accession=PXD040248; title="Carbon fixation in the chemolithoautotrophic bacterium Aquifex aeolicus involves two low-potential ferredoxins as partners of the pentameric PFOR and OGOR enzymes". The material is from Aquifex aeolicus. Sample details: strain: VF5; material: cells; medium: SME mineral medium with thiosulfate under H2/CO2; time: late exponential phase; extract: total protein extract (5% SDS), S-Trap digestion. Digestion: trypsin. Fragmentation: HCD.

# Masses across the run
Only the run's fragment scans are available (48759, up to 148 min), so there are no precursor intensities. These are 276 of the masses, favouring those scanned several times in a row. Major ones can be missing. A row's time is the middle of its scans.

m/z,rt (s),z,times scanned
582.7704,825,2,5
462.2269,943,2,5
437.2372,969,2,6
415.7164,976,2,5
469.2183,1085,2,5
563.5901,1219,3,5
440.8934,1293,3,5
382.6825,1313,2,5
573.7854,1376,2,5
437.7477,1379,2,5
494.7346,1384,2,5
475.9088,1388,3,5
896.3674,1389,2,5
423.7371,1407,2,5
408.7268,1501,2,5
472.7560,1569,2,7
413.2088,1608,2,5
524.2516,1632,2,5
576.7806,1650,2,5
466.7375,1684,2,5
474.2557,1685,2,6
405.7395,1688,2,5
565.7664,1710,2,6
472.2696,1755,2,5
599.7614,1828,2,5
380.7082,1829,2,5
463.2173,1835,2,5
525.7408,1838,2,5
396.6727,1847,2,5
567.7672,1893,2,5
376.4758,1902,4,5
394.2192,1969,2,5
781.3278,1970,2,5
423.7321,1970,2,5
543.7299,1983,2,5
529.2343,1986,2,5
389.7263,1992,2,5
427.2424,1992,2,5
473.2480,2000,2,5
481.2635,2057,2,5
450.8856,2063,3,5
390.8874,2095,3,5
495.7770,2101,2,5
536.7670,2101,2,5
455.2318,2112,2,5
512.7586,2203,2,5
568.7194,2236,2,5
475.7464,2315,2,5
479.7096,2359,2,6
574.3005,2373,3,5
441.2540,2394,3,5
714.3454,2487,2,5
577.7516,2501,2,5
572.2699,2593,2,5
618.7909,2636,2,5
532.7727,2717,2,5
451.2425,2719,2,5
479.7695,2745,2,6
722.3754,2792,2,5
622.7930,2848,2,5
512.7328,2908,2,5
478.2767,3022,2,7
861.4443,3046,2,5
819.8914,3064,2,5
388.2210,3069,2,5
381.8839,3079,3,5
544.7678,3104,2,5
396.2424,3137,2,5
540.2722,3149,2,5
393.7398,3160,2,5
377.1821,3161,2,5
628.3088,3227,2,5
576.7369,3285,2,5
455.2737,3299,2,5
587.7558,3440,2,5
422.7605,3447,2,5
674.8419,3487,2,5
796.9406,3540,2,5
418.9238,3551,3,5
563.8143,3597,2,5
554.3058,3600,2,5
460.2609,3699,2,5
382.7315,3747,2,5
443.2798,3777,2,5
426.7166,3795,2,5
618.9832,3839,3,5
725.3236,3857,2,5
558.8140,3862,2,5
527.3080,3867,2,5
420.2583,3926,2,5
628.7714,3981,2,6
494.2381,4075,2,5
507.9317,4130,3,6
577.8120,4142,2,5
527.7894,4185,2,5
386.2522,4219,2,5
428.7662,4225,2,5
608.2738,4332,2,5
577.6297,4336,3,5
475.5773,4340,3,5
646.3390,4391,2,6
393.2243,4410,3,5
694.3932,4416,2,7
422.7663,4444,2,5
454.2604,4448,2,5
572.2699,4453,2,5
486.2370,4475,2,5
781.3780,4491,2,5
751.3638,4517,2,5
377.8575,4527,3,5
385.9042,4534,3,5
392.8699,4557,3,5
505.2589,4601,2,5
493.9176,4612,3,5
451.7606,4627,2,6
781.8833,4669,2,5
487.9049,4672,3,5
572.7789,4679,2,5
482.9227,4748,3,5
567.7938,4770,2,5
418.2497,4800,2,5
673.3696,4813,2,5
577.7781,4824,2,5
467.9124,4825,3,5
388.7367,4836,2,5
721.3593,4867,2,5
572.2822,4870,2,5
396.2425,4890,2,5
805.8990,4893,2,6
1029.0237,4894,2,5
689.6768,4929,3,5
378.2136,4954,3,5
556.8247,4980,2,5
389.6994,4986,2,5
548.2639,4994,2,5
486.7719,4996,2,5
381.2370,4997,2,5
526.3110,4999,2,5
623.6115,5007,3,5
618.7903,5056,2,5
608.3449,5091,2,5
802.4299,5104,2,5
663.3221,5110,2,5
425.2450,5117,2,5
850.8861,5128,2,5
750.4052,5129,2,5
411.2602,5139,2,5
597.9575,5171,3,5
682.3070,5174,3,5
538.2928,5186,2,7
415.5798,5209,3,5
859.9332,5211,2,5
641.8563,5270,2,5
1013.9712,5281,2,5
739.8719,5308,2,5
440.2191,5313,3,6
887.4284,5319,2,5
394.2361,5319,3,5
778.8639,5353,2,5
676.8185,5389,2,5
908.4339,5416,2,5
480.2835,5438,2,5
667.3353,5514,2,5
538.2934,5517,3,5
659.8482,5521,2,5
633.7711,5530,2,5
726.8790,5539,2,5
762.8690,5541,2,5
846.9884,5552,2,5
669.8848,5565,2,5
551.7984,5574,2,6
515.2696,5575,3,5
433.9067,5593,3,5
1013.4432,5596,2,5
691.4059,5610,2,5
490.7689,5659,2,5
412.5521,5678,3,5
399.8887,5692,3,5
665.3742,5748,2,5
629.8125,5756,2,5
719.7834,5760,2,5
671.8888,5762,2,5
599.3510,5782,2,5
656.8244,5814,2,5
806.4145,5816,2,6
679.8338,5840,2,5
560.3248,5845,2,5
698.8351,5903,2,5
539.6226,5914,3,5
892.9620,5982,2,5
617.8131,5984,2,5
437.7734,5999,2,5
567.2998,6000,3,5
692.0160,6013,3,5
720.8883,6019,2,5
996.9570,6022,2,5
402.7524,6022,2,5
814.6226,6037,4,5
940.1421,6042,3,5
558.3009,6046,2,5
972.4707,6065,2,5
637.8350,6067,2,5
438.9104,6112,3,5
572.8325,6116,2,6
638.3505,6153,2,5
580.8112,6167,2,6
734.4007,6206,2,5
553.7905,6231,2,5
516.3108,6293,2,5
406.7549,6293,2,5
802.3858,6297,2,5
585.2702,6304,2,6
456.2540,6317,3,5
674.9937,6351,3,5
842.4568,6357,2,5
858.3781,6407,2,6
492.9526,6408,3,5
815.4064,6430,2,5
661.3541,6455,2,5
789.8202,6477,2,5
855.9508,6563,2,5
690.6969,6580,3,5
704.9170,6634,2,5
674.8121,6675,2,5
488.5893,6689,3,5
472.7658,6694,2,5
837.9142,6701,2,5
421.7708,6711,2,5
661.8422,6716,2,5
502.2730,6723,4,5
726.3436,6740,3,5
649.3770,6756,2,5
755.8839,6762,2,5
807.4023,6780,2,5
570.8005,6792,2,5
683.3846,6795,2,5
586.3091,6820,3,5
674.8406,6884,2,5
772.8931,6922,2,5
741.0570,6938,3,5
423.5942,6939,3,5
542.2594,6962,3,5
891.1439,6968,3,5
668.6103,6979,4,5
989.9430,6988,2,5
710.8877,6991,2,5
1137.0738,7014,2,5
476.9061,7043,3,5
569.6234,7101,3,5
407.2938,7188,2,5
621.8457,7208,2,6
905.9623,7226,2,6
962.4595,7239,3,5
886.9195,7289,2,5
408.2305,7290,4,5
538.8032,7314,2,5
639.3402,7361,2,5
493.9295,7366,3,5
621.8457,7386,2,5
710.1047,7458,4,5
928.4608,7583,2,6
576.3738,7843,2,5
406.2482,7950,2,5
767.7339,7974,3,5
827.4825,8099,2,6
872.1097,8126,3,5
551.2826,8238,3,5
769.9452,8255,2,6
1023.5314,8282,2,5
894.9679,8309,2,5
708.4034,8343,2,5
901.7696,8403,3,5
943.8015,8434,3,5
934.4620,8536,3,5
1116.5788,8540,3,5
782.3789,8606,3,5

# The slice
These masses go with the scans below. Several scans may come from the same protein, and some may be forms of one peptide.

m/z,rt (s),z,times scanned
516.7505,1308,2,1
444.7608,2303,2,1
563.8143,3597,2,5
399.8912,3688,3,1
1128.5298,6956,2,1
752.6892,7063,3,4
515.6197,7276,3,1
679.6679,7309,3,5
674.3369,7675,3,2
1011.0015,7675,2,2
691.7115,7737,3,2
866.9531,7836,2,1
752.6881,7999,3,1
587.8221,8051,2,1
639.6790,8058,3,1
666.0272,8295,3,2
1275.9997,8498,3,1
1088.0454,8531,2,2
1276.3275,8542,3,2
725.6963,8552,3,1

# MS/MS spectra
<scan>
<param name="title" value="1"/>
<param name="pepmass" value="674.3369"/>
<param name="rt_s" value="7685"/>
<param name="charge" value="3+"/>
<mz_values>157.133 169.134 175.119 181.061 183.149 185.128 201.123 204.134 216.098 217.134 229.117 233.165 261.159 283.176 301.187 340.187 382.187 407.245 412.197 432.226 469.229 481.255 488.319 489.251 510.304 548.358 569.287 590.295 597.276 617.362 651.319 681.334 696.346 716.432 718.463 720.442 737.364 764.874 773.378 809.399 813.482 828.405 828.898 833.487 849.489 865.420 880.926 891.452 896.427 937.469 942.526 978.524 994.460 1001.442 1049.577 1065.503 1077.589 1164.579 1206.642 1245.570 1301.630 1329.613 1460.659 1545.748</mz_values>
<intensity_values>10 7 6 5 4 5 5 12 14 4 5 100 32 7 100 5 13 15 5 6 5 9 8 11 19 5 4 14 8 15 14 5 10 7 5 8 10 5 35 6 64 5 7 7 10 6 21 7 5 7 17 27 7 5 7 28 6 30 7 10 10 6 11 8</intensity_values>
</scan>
Peak annotations: y(2) 204.134; y(3) 301.187; y(4) 432.226; y(5) 489.251; y(6) 590.295; y(7) 737.364; y(8) 865.420; y(9) 994.460; y(10) 1065.503; y(11) 1164.579; y(12) 1301.630; y(12)++ 651.319; y(14) 1545.748; y(14)++ 773.378; y(16)++ 880.926; y(17)++ 937.469; b(2) 261.159; y(3)-H2O 283.176; y(15)-H2O++ 828.405; y(15)-NH3++ 828.898; a(2) 233.165; internal LS 201.123; internal SQ 216.098; internal PFH 382.187; internal PFHV 481.255; internal PFHVAE 681.334
Shortlist:
- FLSQPFHVAEQFTGMPGK (secure, 99%)

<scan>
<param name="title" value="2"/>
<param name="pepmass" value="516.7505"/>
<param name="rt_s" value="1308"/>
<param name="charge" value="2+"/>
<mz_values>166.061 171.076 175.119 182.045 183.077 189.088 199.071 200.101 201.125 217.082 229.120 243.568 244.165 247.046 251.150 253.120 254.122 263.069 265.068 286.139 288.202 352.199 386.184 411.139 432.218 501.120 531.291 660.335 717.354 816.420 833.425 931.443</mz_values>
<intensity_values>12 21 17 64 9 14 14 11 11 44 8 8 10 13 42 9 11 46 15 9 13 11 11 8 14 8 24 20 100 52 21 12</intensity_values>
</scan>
Peak annotations: y(1) 175.119; y(3) 432.218; y(4) 531.291; y(5) 660.335; y(6) 717.354; y(7) 816.420; y(8) 931.443; b(2) 217.082; b(2)-H2O 199.071; a(2) 189.088; internal EV-CO 201.125; internal EV 229.120; internal VGE 286.139
Shortlist:
- TDVGEVQER (secure, 99%)

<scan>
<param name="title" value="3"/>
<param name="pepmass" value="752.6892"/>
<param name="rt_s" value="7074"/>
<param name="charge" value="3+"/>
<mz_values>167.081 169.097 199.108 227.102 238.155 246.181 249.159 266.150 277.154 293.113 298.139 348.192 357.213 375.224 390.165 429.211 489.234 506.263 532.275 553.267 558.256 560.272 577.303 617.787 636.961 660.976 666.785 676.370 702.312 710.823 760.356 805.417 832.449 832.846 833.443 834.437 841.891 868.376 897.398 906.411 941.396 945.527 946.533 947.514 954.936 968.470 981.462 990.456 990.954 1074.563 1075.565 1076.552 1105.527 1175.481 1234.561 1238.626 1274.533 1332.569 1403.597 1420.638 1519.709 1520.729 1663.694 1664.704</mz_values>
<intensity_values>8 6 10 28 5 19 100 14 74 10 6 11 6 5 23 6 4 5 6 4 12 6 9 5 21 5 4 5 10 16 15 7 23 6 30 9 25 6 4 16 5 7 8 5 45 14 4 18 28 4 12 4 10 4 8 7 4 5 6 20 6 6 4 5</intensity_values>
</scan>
Peak annotations: y(2) 246.181; y(3) 375.224; y(4) 506.263; y(5) 577.303; y(6) 676.370; y(7) 805.417; y(8) 968.470; y(9) 1105.527; y(9)++ 553.267; y(10)++ 617.787; y(12) 1420.638; y(12)++ 710.823; y(13) 1519.709; y(13)++ 760.356; y(14)++ 841.891; y(15)++ 906.411; y(16)++ 954.936; y(16)+++ 636.961; y(17)++ 990.456; b(2) 277.154; b(3) 348.192; y(3)-H2O 357.213; y(4)-NH3 489.234; y(5)-NH3 560.272; y(12)-NH3++ 702.312; y(15)-H2O++ 897.398; a(2) 249.159; internal AP 169.097; internal PE-CO 199.108; internal PE 227.102; internal EY 293.113; internal APE 298.139; internal PEY 390.165; y(17)++ isotope 990.954
Shortlist:
- YLAPEYVGEEHYEVAMEVK (secure, 99%)

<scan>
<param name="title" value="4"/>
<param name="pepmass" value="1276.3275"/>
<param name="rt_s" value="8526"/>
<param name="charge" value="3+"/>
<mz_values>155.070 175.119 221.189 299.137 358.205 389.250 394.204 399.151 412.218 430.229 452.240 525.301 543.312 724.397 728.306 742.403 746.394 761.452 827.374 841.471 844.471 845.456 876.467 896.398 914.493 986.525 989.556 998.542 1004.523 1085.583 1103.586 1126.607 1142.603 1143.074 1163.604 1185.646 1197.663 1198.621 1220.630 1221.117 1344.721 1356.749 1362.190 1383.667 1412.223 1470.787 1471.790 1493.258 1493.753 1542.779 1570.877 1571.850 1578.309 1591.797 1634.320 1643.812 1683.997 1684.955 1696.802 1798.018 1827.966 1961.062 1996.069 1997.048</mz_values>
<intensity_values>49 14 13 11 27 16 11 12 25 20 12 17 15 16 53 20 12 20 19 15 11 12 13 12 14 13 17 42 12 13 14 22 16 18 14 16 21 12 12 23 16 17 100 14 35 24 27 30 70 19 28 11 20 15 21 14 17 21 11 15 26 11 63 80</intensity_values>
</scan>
Peak annotations: y(1) 175.119; y(3) 389.250; y(7) 761.452; y(8) 876.467; y(9) 989.556; y(10) 1126.607; y(11) 1197.663; y(12) 1344.721; y(16) 1827.966; y(16)++ 914.493; y(18) 1996.069; y(18)++ 998.542; y(22)++ 1220.630; y(25)++ 1362.190; y(27)++ 1493.258; y(28)++ 1542.779; y(29)++ 1578.309; b(5) 430.229; b(6) 543.312; b(8) 742.403; b(9) 841.471; b(10) 1004.523; b(5)-H2O 412.218; b(6)-H2O 525.301; b(8)-H2O 724.397; b(10)-H2O 986.525; b(11)-H2O 1085.583; internal PADD 399.151; y(27)++ isotope 1493.753
Shortlist:
- GSITAIQAVYVPADDITDPAPWSIFAHLDATTVLTR with an M+1 precursor (secure, 99%)

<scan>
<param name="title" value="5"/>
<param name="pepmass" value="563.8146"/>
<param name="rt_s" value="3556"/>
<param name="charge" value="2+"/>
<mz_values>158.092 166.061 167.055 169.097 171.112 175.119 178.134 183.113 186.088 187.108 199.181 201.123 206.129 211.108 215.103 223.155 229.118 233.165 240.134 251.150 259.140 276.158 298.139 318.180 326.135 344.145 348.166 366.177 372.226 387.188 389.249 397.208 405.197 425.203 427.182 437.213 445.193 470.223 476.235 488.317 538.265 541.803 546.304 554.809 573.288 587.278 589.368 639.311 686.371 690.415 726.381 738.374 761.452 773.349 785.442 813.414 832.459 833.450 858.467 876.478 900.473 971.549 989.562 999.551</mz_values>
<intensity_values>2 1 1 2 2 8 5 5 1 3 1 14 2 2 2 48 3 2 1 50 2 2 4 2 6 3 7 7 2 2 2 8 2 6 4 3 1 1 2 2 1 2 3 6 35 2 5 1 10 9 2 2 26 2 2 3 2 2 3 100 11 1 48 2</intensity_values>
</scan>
Peak annotations: y(1) 175.119; y(3) 389.249; y(4) 488.317; y(5) 589.368; y(6) 690.415; y(7) 761.452; y(8) 876.478; y(9) 989.562; b(2) 251.150; b(3) 366.177; b(4) 437.213; b(5) 538.265; b(6) 639.311; b(7) 738.374; y(1)-NH3 158.092; y(2)-NH3 259.140; y(3)-NH3 372.226; y(8)-H2O 858.467; y(9)-H2O 971.549; b(3)-H2O 348.166; b(8)-H2O 833.450; a(2) 223.155; precursor-H2O++ 554.809; internal TV-H2O 183.113; internal TV 201.123; internal LD 229.118
Shortlist:
- HLDATTVLTR (secure, 99%)

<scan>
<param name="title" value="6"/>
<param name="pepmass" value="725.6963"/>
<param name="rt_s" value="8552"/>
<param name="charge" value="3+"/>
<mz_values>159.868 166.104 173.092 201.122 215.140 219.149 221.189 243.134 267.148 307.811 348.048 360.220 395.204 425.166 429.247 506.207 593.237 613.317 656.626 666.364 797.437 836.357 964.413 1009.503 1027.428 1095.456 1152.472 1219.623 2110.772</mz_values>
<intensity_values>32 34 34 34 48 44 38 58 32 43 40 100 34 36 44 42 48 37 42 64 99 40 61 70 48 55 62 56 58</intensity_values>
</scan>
Peak annotations: y(4) 506.207; y(5) 593.237; y(8) 964.413; y(9) 1095.456; y(10) 1152.472; b(2) 243.134; b(5) 613.317; b(7) 797.437; a(2) 215.140
Shortlist:
- ELQEIIAILGMEELSDEDK (probable, 90%)

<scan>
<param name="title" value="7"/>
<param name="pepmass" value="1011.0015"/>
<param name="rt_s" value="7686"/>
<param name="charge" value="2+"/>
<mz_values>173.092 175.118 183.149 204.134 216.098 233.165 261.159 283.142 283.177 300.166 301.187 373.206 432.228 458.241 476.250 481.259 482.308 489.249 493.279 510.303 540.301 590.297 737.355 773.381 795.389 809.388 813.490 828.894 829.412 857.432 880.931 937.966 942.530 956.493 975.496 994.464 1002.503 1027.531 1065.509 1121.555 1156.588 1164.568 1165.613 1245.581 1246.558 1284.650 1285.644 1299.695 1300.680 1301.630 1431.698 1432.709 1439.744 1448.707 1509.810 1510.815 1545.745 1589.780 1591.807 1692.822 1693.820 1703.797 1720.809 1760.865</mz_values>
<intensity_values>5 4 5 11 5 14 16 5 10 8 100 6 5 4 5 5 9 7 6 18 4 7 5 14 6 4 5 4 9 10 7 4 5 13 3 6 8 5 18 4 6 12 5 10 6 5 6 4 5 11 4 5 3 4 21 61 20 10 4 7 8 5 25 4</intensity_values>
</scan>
The same neutral mass as scan 1, in a different charge state and at about the same time. The peaks in common include that scan's y(7), y(9), y(10), y(11), y(12), y(14), y(14)++ and y(16)++.
Peak annotations: y(2) 204.134; y(3) 301.187; y(4) 432.228; y(5) 489.249; y(6) 590.297; y(7) 737.355; y(9) 994.464; y(10) 1065.509; y(11) 1164.568; y(12) 1301.630; y(13) 1448.707; y(14) 1545.745; y(14)++ 773.381; y(16) 1760.865; y(16)++ 880.931; b(2) 261.159; b(4) 476.250; b(7) 857.432; b(8) 956.493; b(9) 1027.531; b(10) 1156.588; b(11) 1284.650; b(12) 1431.698; b(14) 1589.780; b(14)++ 795.389; b(15) 1720.809; b(17)++ 937.966; y(3)-H2O 283.177; y(15)-NH3++ 828.894; b(4)-H2O 458.241; b(15)-NH3 1703.797; a(2) 233.165; a(15) 1692.822; precursor-NH3++ 1002.503; internal SQ 216.098; internal PFHV 481.259; b(11) isotope 1285.644; b(12) isotope 1432.709; a(15) isotope 1693.820
Shortlist:
- FLSQPFHVAEQFTGMPGK (secure, 99%)

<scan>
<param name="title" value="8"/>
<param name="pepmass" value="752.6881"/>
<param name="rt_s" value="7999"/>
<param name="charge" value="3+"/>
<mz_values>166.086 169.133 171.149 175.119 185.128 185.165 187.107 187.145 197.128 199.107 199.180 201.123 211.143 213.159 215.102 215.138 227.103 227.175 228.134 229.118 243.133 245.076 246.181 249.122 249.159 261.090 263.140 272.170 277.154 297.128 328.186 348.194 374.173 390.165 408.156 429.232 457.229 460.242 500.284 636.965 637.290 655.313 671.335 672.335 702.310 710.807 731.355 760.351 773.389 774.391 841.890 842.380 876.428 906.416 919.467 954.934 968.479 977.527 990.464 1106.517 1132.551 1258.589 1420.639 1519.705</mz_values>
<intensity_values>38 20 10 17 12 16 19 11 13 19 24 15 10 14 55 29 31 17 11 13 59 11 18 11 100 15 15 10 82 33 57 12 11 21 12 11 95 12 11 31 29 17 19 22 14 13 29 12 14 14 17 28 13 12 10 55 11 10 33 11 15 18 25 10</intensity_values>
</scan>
Same precursor as scan 3, but 15 min later. Recurring here: scan 3's y(12), y(13), y(13)++, y(14)++, y(15)++, y(16)++, y(16)+++ and y(17)++.
Peak annotations: y(2) 246.181; y(8) 968.479; y(12) 1420.639; y(13) 1519.705; y(13)++ 760.351; y(14)++ 841.890; y(15)++ 906.416; y(16)++ 954.934; y(16)+++ 636.965; y(17)++ 990.464; b(2) 277.154; b(3) 348.194; y(12)-NH3++ 702.310; a(2) 249.159; internal PEY 390.165
Shortlist:
- YLAPEYVGEEHYEVAMEVK (probable, 90%)

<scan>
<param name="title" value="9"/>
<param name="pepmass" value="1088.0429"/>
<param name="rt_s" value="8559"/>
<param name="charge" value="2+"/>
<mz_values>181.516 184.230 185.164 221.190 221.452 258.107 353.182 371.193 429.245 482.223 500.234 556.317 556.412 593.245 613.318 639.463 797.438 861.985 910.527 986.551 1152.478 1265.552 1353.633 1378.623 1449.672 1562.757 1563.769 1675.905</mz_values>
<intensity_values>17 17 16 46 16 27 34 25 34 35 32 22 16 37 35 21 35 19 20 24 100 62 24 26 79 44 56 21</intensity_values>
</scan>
The same neutral mass as scan 6, at another charge and at about the same time. Recurring here: scan 6's b(5), b(7), y(5) and y(10).
Peak annotations: y(5) 593.245; y(10) 1152.478; y(11) 1265.552; y(12) 1378.623; y(13) 1449.672; y(14) 1562.757; b(3) 371.193; b(4) 500.234; b(5) 613.318; b(7) 797.438; b(8) 910.527; b(3)-H2O 353.182; b(4)-H2O 482.223; internal QE 258.107; y(14) isotope 1563.769
Shortlist:
- ELQEIIAILGMEELSDEDK (probable, 90%)

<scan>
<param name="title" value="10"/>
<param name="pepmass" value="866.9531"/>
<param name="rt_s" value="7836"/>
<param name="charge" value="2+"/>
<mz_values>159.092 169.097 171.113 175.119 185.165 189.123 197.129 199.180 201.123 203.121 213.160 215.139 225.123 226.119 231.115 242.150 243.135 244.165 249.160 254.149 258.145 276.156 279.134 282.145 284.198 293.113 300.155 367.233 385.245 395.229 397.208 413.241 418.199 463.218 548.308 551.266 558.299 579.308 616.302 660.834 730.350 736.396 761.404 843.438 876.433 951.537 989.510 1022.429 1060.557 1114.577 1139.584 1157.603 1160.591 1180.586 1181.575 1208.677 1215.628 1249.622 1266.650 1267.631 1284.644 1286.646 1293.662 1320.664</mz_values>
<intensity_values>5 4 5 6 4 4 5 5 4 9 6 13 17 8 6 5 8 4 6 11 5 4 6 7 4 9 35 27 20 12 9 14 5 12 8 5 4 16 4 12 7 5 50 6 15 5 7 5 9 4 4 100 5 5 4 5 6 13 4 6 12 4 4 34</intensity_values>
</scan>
Peak annotations: y(5) 551.266; y(7) 761.404; y(8) 876.433; y(9) 989.510; y(10) 1060.557; y(11) 1157.603; y(11)++ 579.308; y(12) 1320.664; y(12)++ 660.834; b(2) 243.135; b(3) 300.155; b(4) 413.241; y(11)-H2O 1139.584; b(2)-H2O 225.123; b(3)-H2O 282.145; b(4)-H2O 395.229; b(5)-H2O 558.299; b(12)-H2O 1293.662; a(2) 215.139; a(4) 385.245; internal PA 169.097; internal LG 171.113; internal LGI 284.198; internal PAID 397.208
Shortlist:
- ELGIYPAIDPLESTSK (secure, 99%)

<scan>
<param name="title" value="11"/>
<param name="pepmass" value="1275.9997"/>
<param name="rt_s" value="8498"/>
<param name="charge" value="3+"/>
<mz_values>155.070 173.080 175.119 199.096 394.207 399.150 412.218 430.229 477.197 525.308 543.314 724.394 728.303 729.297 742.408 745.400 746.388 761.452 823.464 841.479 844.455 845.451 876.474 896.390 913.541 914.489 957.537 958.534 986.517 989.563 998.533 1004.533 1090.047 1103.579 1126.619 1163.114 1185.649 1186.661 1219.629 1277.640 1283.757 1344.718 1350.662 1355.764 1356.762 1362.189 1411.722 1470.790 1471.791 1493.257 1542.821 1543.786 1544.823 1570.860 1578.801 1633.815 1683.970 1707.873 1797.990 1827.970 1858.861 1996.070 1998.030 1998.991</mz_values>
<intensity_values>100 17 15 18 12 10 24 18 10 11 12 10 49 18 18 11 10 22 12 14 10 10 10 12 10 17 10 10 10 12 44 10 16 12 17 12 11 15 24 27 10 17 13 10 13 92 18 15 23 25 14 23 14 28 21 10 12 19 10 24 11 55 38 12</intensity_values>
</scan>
Compared with scan 5, the neutral mass is about 2699.36 Da heavier. The peaks in common include that scan's y(1), y(7), y(8) and y(9).
Peak annotations: y(1) 175.119; y(7) 761.452; y(8) 876.474; y(9) 989.563; y(10) 1126.619; y(12) 1344.718; y(14) 1544.823; y(16) 1827.970; y(16)++ 914.489; y(18) 1996.070; y(18)++ 998.533; y(21)++ 1163.114; y(25)++ 1362.189; y(26)++ 1411.722; y(27)++ 1493.257; b(5) 430.229; b(6) 543.314; b(8) 742.408; b(9) 841.479; b(10) 1004.533; b(20) 1998.991; y(30)-NH3++ 1633.815; b(5)-H2O 412.218; b(6)-H2O 525.308; b(8)-H2O 724.394; b(9)-H2O 823.464; b(10)-H2O 986.517; internal PADD 399.150
Shortlist:
- GSITAIQAVYVPADDITDPAPWSIFAHLDATTVLTR (probable, 90%)

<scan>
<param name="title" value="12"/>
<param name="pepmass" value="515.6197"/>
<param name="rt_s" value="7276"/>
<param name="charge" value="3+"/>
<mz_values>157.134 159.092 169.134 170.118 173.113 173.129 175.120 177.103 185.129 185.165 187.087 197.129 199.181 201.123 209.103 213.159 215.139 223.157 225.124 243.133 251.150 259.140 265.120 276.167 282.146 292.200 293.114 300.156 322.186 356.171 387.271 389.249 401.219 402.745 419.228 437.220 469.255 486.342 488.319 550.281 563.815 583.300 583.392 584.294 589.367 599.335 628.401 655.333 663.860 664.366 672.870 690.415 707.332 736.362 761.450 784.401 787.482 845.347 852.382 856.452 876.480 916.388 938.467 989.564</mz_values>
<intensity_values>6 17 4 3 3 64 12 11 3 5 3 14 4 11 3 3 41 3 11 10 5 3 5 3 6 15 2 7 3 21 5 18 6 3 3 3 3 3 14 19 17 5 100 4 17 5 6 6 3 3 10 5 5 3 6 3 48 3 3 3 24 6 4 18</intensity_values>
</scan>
Relative to scan 5, this peptide measures about 418.22 Da heavier. The peaks in common include that scan's y(1), y(3), y(4), y(5), y(6), y(7), y(8) and y(9). Shifted by that mass: that scan's b(3) to 784.401 (b(7) here).
Peak annotations: y(1) 175.120; y(2) 276.167; y(3) 389.249; y(4) 488.319; y(5) 589.367; y(6) 690.415; y(7) 761.450; y(8) 876.480; y(9) 989.564; y(10)++ 563.815; y(11)++ 599.335; y(12)++ 672.870; b(2) 201.123; b(4) 419.228; b(7) 784.401; y(2)-NH3 259.140; y(12)-H2O++ 663.860; b(4)-H2O 401.219; b(9)-H2O 938.467; a(2) 173.129; internal LDA 300.156; internal AHL 322.186; internal FAH 356.171; internal IFAH 469.255; y(12)-H2O++ isotope 664.366
Shortlist:
- SIFAHLDATTVLTR (secure, 99%)

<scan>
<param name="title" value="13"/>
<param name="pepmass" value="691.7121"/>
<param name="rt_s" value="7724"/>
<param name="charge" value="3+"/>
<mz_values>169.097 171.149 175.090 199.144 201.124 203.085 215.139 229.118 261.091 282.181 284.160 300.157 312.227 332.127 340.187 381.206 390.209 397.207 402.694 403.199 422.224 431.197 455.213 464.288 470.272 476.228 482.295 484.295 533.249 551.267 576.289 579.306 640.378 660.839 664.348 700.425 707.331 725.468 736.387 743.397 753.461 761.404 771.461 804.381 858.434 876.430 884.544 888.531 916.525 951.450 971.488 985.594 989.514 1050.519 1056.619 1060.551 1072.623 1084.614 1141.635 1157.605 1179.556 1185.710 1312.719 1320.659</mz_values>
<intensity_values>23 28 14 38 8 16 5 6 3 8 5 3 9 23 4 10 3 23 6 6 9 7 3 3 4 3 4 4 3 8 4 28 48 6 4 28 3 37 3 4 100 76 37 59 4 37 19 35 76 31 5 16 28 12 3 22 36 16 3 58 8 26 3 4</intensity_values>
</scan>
Compared with scan 10, this peptide measures about 340.22 Da heavier. Recurring here: that scan's y(7), y(8), y(9), y(10), y(11), y(11)++, y(12) and y(12)++. Shifted by that mass: that scan's b(3) to 640.378 (b(6) here), b(4) to 753.461 (b(7) here).
Peak annotations: y(4) 422.224; y(5) 551.267; y(6) 664.348; y(7) 761.404; y(7)++ 381.206; y(8) 876.430; y(9) 989.514; y(10) 1060.551; y(11) 1157.605; y(11)++ 579.306; y(12) 1320.659; y(12)++ 660.839; b(4) 470.272; b(6) 640.378; b(7) 753.461; b(8) 916.525; b(10) 1084.614; b(12) 1312.719; y(7)-H2O 743.397; a(7) 725.468; a(8) 888.531; a(10) 1056.619; internal PA 169.097; internal ID-CO 201.124; internal ID 229.118; internal PAI 282.181; internal ELG 300.157; internal PLE 340.187; internal PAID 397.207; internal DPLE 455.213
Shortlist:
- RLAELGIYPAIDPLESTSK (secure, 99%)
Likely interfering peptide: AMEVFPMWAGSR, 2+, precursor 691.32. Ions: b(2) 203.085; b(3) 332.127; y(4) 390.209; b(4) 431.197; y(5) 576.289; y(6) 707.331; y(7) 804.381; y(8) 951.450; y(9) 1050.519; y(10) 1179.556

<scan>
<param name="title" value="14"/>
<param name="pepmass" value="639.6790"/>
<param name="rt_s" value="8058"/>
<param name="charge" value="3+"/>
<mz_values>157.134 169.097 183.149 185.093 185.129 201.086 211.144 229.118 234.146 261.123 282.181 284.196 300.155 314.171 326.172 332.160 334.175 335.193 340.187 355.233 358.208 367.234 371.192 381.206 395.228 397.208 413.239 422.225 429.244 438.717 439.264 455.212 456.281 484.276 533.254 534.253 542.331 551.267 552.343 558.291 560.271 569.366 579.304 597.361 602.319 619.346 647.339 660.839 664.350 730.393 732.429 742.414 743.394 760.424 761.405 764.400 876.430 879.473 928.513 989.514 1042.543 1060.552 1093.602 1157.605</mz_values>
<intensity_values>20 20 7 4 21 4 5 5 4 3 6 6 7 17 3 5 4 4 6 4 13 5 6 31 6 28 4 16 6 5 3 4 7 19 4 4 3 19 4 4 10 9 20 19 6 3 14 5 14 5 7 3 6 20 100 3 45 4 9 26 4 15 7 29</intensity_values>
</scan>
Relative to scan 13, this peptide measures about 156.10 Da lighter. Shared peaks include that scan's y(7), y(7)++, y(8), y(9), y(10), y(11), y(11)++ and y(12)++. Shifted by that mass: scan 13's b(4) to 314.171 (b(3) here), b(6) to 484.276 (b(5) here), b(7) to 597.361 (b(6) here), b(8) to 760.424 (b(7) here), b(10) to 928.513 (b(9) here).
Peak annotations: y(2) 234.146; y(3) 335.193; y(4) 422.225; y(5) 551.267; y(6) 664.350; y(7) 761.405; y(7)++ 381.206; y(8) 876.430; y(8)++ 438.717; y(9) 989.514; y(10) 1060.552; y(11) 1157.605; y(11)++ 579.304; y(12)++ 660.839; b(2) 185.129; b(3) 314.171; b(5) 484.276; b(6) 597.361; b(7) 760.424; b(9) 928.513; y(5)-H2O 533.254; y(7)-H2O 743.394; y(10)-H2O 1042.543; b(7)-H2O 742.414; a(2) 157.134; a(5) 456.281; a(6) 569.366; a(7) 732.429; internal PA 169.097; internal PL-CO 183.149; internal AE 201.086; internal PL 211.144; internal ID 229.118; internal YP 261.123; internal PAI 282.181; internal LGI 284.196; internal ELG 300.155; internal IDP 326.172; internal YPA 332.160; internal GIY 334.175; internal PLE 340.187; internal AELG 371.192; internal PAID 397.208; internal ELGI 413.239; internal DPLE 455.212
Shortlist:
- LAELGIYPAIDPLESTSK (secure, 99%)

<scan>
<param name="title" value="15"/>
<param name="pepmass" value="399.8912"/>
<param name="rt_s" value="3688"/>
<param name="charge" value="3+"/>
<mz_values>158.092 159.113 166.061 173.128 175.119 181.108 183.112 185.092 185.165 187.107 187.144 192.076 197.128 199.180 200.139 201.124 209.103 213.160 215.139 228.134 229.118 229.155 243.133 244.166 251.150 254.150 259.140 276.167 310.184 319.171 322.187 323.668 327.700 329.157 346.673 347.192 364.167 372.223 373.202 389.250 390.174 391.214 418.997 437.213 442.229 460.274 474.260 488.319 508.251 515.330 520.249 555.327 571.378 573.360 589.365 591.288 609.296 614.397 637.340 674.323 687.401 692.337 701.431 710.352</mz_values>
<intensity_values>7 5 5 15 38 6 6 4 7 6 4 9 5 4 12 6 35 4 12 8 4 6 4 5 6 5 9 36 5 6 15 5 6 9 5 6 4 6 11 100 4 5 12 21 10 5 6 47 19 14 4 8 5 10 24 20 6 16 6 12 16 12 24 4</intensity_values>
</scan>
Relative to scan 5, this peptide measures about 71.04 Da heavier. Shared peaks include scan 5's y(1), y(3), y(4) and y(5). Shifted by that mass: scan 5's b(2) to 322.187 (b(3) here), b(3) to 437.213 (b(4) here), b(4) to 508.251 (b(5) here), b(5) to 609.296 (b(6) here), b(6) to 710.352 (b(7) here).
Peak annotations: y(1) 175.119; y(2) 276.167; y(3) 389.250; y(4) 488.319; y(5) 589.365; b(2) 209.103; b(3) 322.187; b(4) 437.213; b(5) 508.251; b(6) 609.296; b(7) 710.352; y(1)-NH3 158.092; y(2)-NH3 259.140; y(3)-NH3 372.223; b(6)-H2O 591.288; b(7)-H2O 692.337; b(7)-H2O++ 346.673; a(2) 181.108; internal TV-CO 173.128; internal TV-H2O 183.112; internal VL-CO 185.165; internal LT-CO 187.144; internal LT-H2O 197.128; internal TV 201.124; internal VL 213.160; internal LT 215.139; internal LD 229.118; internal HL 251.150
Shortlist:
- AHLDATTVLTR (secure, 99%)

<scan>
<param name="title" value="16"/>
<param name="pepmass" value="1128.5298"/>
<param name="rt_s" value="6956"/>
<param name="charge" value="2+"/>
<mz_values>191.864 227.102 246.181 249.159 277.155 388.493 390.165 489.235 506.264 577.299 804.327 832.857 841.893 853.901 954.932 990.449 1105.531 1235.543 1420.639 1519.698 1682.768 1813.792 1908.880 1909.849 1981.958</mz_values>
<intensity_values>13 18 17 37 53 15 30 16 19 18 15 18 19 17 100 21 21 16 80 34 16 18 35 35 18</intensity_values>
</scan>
Same neutral mass as scan 3, in a different charge state, but 2 min earlier. The peaks in common include that scan's y(4), y(5), y(9), y(12), y(13), y(14)++, y(16)++ and y(17)++.
Peak annotations: y(2) 246.181; y(4) 506.264; y(5) 577.299; y(9) 1105.531; y(12) 1420.639; y(13) 1519.698; y(14) 1682.768; y(14)++ 841.893; y(16) 1908.880; y(16)++ 954.932; y(17)++ 990.449; b(2) 277.155; y(4)-NH3 489.235; a(2) 249.159; internal PE 227.102; internal PEY 390.165
Shortlist:
- YLAPEYVGEEHYEVAMEVK (secure, 99%)

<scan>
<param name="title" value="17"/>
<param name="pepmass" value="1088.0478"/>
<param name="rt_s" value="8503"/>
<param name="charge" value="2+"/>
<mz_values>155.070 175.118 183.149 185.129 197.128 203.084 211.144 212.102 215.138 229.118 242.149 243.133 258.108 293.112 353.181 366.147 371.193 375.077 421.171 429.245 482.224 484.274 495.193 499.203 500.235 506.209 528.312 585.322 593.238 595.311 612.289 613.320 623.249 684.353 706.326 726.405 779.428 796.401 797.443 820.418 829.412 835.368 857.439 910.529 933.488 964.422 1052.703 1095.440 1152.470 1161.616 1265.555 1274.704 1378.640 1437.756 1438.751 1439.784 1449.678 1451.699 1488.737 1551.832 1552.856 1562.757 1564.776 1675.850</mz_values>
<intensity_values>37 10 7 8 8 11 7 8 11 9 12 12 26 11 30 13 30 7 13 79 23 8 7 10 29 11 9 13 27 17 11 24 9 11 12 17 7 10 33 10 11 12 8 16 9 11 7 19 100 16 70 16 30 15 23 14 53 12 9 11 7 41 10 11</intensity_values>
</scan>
The same precursor as scan 9. Shared peaks include scan 9's b(7), b(8), y(5), y(10), y(11), y(12), y(13) and y(14).
Peak annotations: y(4) 506.209; y(5) 593.238; y(6) 706.326; y(7) 835.368; y(8) 964.422; y(9) 1095.440; y(10) 1152.470; y(11) 1265.555; y(12) 1378.640; y(13) 1449.678; y(14) 1562.757; y(15) 1675.850; b(2) 243.133; b(3) 371.193; b(4) 500.235; b(5) 613.320; b(6) 726.405; b(7) 797.443; b(8) 910.529; y(15)-H2O++ 829.412; b(3)-H2O 353.181; b(4)-H2O 482.224; b(5)-H2O 595.311; b(7)-H2O 779.428; a(2) 215.138; a(5) 585.322; internal IA 185.129; internal LQ 242.149; internal QE 258.108; internal LQEI 484.274
Shortlist:
- ELQEIIAILGMEELSDEDK (probable, 90%)

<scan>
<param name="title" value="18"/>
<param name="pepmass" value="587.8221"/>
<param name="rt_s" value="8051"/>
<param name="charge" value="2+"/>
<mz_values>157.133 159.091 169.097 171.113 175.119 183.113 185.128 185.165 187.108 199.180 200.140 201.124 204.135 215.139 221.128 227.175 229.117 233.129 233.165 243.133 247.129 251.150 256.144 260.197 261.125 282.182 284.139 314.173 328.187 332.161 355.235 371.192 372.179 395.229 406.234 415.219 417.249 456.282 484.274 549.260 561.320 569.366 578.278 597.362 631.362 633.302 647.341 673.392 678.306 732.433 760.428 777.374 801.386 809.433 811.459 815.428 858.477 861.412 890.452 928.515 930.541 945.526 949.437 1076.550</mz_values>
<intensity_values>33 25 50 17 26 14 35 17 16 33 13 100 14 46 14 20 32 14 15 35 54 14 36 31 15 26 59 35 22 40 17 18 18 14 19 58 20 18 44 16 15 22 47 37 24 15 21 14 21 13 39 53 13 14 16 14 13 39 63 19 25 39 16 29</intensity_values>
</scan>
Against scan 14, this peptide measures about 742.39 Da lighter. The peaks in common include scan 14's b(2), b(3), b(5), b(6), b(7) and b(9). Shifted by that mass: scan 14's y(9) to 247.129 (y(2) here), y(11) to 415.219 (y(4) here).
Peak annotations: y(2) 247.129; y(4) 415.219; y(5) 578.278; b(2) 185.128; b(3) 314.173; b(5) 484.274; b(6) 597.362; b(7) 760.428; b(9) 928.515; y(2)-H2O 229.117; a(2) 157.133; a(5) 456.282; a(6) 569.366; a(7) 732.433; internal PAI 282.182; internal YPA 332.161; internal AELG 371.192
Shortlist:
- LAELGIYPAID (secure, 98%)

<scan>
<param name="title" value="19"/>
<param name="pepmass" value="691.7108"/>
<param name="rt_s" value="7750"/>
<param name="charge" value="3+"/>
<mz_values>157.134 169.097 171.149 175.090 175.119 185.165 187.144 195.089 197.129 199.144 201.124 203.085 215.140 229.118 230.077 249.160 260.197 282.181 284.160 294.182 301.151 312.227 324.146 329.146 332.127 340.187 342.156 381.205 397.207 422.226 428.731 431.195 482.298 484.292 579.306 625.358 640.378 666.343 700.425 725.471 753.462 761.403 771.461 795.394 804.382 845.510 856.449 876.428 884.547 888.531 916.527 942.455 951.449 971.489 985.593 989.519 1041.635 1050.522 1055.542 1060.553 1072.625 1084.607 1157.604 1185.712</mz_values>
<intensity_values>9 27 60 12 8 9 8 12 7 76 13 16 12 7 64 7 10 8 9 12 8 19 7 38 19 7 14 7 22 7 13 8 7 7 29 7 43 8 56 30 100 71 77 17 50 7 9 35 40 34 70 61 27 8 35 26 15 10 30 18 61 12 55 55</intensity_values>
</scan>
The same precursor as scan 13 and at about the same time. Recurring here: that scan's y(4), y(7), y(7)++, y(8), y(9), y(10), y(11) and y(11)++.
Peak annotations: y(4) 422.226; y(7) 761.403; y(7)++ 381.205; y(8) 876.428; y(9) 989.519; y(10) 1060.553; y(11) 1157.604; y(11)++ 579.306; b(6) 640.378; b(7) 753.462; b(8) 916.527; b(10) 1084.607; a(7) 725.471; a(8) 888.531; internal PAI 282.181; internal PLE 340.187; internal PAID 397.207
Shortlist:
- RLAELGIYPAIDPLESTSK (probable, 90%)
Likely interfering peptide: VVLSTIAPTELLK, 2+, precursor 692.43. Ions: b(2) 199.144; y(2) 260.197; b(3) 312.227; y(6) 700.425; y(7) 771.461; y(8) 884.547; y(9) 985.593; y(10) 1072.625; y(11) 1185.712

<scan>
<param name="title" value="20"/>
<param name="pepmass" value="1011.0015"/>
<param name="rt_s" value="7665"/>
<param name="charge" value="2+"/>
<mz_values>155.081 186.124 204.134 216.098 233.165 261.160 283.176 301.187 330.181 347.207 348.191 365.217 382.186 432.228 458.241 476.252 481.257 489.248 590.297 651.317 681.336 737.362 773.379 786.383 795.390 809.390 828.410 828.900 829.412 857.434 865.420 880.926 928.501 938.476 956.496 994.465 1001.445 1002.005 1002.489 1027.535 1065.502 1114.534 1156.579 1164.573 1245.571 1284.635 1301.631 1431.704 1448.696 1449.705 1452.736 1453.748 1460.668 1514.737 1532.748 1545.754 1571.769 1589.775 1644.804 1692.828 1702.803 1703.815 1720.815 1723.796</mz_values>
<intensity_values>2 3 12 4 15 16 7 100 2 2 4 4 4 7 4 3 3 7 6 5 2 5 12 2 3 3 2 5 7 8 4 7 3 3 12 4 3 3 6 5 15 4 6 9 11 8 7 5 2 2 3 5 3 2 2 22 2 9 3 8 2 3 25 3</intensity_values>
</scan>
The same precursor as scan 7 and at about the same time. The peaks in common include scan 7's y(9), y(10), y(11), y(12), y(13), y(14), y(14)++ and y(16)++.
Peak annotations: y(2) 204.134; y(3) 301.187; y(4) 432.228; y(5) 489.248; y(6) 590.297; y(7) 737.362; y(8) 865.420; y(9) 994.465; y(10) 1065.502; y(11) 1164.573; y(12) 1301.631; y(12)++ 651.317; y(13) 1448.696; y(14) 1545.754; y(14)++ 773.379; y(16)++ 880.926; b(2) 261.160; b(3) 348.191; b(4) 476.252; b(7) 857.434; b(8) 956.496; b(9) 1027.535; b(10) 1156.579; b(11) 1284.635; b(12) 1431.704; b(13) 1532.748; b(14) 1589.775; b(14)++ 795.390; b(15) 1720.815; y(2)-H2O 186.124; y(3)-H2O 283.176; y(15)-H2O++ 828.410; y(15)-NH3++ 828.900; b(3)-H2O 330.181; b(4)-H2O 458.241; b(13)-H2O 1514.737; b(14)-H2O 1571.769; b(14)-H2O++ 786.383; b(15)-H2O 1702.803; a(2) 233.165; a(8) 928.501; a(15) 1692.828; precursor-NH3++ 1002.489; internal PG 155.081; internal SQ 216.098; internal PFH 382.186; internal PFHV 481.257; internal PFHVAE 681.336; y(13) isotope 1449.705; b(15)-H2O isotope 1703.815
Shortlist:
- FLSQPFHVAEQFTGMPGK (secure, 99%)

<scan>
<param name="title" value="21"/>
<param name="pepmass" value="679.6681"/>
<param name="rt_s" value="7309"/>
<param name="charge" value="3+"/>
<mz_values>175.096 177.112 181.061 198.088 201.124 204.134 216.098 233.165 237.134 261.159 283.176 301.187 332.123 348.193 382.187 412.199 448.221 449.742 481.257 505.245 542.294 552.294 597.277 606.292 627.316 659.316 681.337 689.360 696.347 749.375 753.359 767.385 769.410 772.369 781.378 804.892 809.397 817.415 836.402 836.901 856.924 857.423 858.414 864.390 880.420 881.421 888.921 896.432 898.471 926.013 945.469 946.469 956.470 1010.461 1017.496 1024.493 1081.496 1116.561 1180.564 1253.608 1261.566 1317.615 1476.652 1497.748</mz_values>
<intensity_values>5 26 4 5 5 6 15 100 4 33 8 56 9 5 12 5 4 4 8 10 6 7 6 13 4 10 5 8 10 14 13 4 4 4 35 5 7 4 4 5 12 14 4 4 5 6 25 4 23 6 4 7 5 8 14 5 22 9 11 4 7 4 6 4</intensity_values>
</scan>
Against scan 1, this peptide measures about 15.99 Da heavier. Recurring here: scan 1's b(2), y(2) and y(3). Shifted by that mass: scan 1's y(4) to 448.221, y(5) to 505.245, y(6) to 606.292, y(7) to 753.359, y(8) to 881.421.
Peak annotations: y(2) 204.134; y(3) 301.187; y(4) 448.221; y(5) 505.245; y(6) 606.292; y(7) 753.359; y(8) 881.421; y(9) 1010.461; y(10) 1081.496; y(11) 1180.564; y(12) 1317.615; y(12)++ 659.316; y(14)++ 781.378; y(16)++ 888.921; y(17)++ 945.469; b(2) 261.159; b(3) 348.193; b(7) 857.423; y(3)-H2O 283.176; y(4)-NH3++ 216.098; y(6)-CH4SO 542.294; y(7)-CH4SO 689.360; y(8)-CH4SO 817.415; y(8)-NH3 864.390; y(10)-CH4SO 1017.496; y(11)-CH4SO 1116.561; y(12)-CH4SO++ 627.316; y(14)-CH4SO 1497.748; y(14)-CH4SO++ 749.375; y(14)-H2O++ 772.369; y(15)-H2O++ 836.402; y(15)-NH3++ 836.901; y(16)-CH4SO++ 856.924; a(2) 233.165; internal LS 201.124; internal HV 237.134; internal PFH 382.187; internal PFHV 481.257; internal PFHVA 552.294; internal PFHVAE 681.337
Shortlist:
- FLSQPFHVAEQFTGM[Oxidation]PGK (secure, 99%)

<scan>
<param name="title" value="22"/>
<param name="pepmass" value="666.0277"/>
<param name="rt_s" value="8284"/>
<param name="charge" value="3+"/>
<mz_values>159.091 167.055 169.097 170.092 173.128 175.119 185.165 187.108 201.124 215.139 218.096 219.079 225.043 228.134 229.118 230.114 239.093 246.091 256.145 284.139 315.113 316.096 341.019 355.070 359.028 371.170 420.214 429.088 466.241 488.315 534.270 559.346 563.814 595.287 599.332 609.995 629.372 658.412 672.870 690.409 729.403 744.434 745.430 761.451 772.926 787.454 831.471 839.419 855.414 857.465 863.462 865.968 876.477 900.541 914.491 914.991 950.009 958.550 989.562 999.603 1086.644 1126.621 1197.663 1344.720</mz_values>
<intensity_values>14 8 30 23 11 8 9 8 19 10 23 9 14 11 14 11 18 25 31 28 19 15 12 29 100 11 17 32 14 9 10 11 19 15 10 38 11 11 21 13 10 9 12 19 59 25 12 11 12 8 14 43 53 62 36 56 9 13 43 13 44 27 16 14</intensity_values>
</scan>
Relative to scan 12, the neutral mass is about 451.22 Da heavier. The peaks in common include scan 12's y(4), y(6), y(7), y(8), y(9), y(10)++, y(11)++ and y(12)++.
Peak annotations: y(1) 175.119; y(4) 488.315; y(6) 690.409; y(7) 761.451; y(8) 876.477; y(9) 989.562; y(10) 1126.621; y(10)++ 563.814; y(11) 1197.663; y(11)++ 599.332; y(12) 1344.720; y(12)++ 672.870; y(13)++ 729.403; y(14)++ 772.926; y(15)++ 865.968; y(16)++ 914.491; y(16)+++ 609.995; y(17)++ 950.009; b(2) 169.097; internal PWS 371.170; internal WSIF 534.270; imm. W 159.091; y(16)++ isotope 914.991
Shortlist:
- PAPWSIFAHLDATTVLTR (secure, 99%)

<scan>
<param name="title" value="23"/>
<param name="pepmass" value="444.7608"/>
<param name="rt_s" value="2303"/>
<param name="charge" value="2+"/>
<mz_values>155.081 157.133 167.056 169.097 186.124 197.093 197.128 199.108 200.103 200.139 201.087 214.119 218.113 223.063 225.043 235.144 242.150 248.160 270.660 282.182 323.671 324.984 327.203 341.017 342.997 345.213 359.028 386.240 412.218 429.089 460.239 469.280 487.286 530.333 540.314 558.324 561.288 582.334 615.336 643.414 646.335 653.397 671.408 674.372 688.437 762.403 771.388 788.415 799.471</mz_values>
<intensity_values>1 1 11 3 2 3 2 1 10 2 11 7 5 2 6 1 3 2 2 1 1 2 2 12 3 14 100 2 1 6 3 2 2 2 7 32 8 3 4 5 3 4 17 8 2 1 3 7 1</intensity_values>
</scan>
Peak annotations: y(2) 218.113; b(2) 186.124; b(4) 386.240; b(5) 487.286; b(6) 558.324; b(7) 671.408; b(8) 799.471; y(2)-H2O 200.103; y(2)-NH3 201.087; b(2)-NH3 169.097; b(5)-H2O 469.280; b(5)-H2O++ 235.144; b(6)-H2O 540.314; b(6)-H2O++ 270.660; b(7)-H2O 653.397; b(7)-H2O++ 327.203; a(6) 530.333; a(7) 643.414
Shortlist:
- KGSITAIQA (secure, 99%)

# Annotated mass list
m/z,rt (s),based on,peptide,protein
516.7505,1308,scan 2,TDVGEVQER,atpD
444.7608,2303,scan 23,KGSITAIQA,atpD
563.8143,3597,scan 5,HLDATTVLTR,atpD
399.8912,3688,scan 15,AHLDATTVLTR,atpD
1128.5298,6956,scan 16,YLAPEYVGEEHYEVAMEVK,atpD
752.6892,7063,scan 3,YLAPEYVGEEHYEVAMEVK,atpD
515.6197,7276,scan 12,SIFAHLDATTVLTR,atpD
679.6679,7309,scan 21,FLSQPFHVAEQFTGM[Oxidation]PGK,atpD
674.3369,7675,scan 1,FLSQPFHVAEQFTGMPGK,atpD
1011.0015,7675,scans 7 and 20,FLSQPFHVAEQFTGMPGK,atpD
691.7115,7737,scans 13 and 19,RLAELGIYPAIDPLESTSK,atpD
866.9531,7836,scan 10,ELGIYPAIDPLESTSK,atpD
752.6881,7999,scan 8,YLAPEYVGEEHYEVAMEVK,atpD
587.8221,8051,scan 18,LAELGIYPAID,atpD
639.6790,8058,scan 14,LAELGIYPAIDPLESTSK,atpD
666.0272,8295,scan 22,PAPWSIFAHLDATTVLTR,atpD
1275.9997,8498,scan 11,GSITAIQAVYVPADDITDPAPWSIFAHLDATTVLTR,atpD
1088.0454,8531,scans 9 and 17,ELQEIIAILGMEELSDEDK,atpD
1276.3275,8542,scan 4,GSITAIQAVYVPADDITDPAPWSIFAHLDATTVLTR with an M+1 precursor,atpD
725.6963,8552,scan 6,ELQEIIAILGMEELSDEDK,atpD

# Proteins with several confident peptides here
- Scans 1, 2, 3, 4, 5, 6, 7, 8, 9, 10, 11, 12, 13, 14, 15, 16, 17, 18, 19, 20, 21, 22 and 23: 14 peptides of ATP synthase subunit beta (atpD, O67828). These scans cover residues 288-296, 302-376, 384-402 and 414-431 of its 478 residues.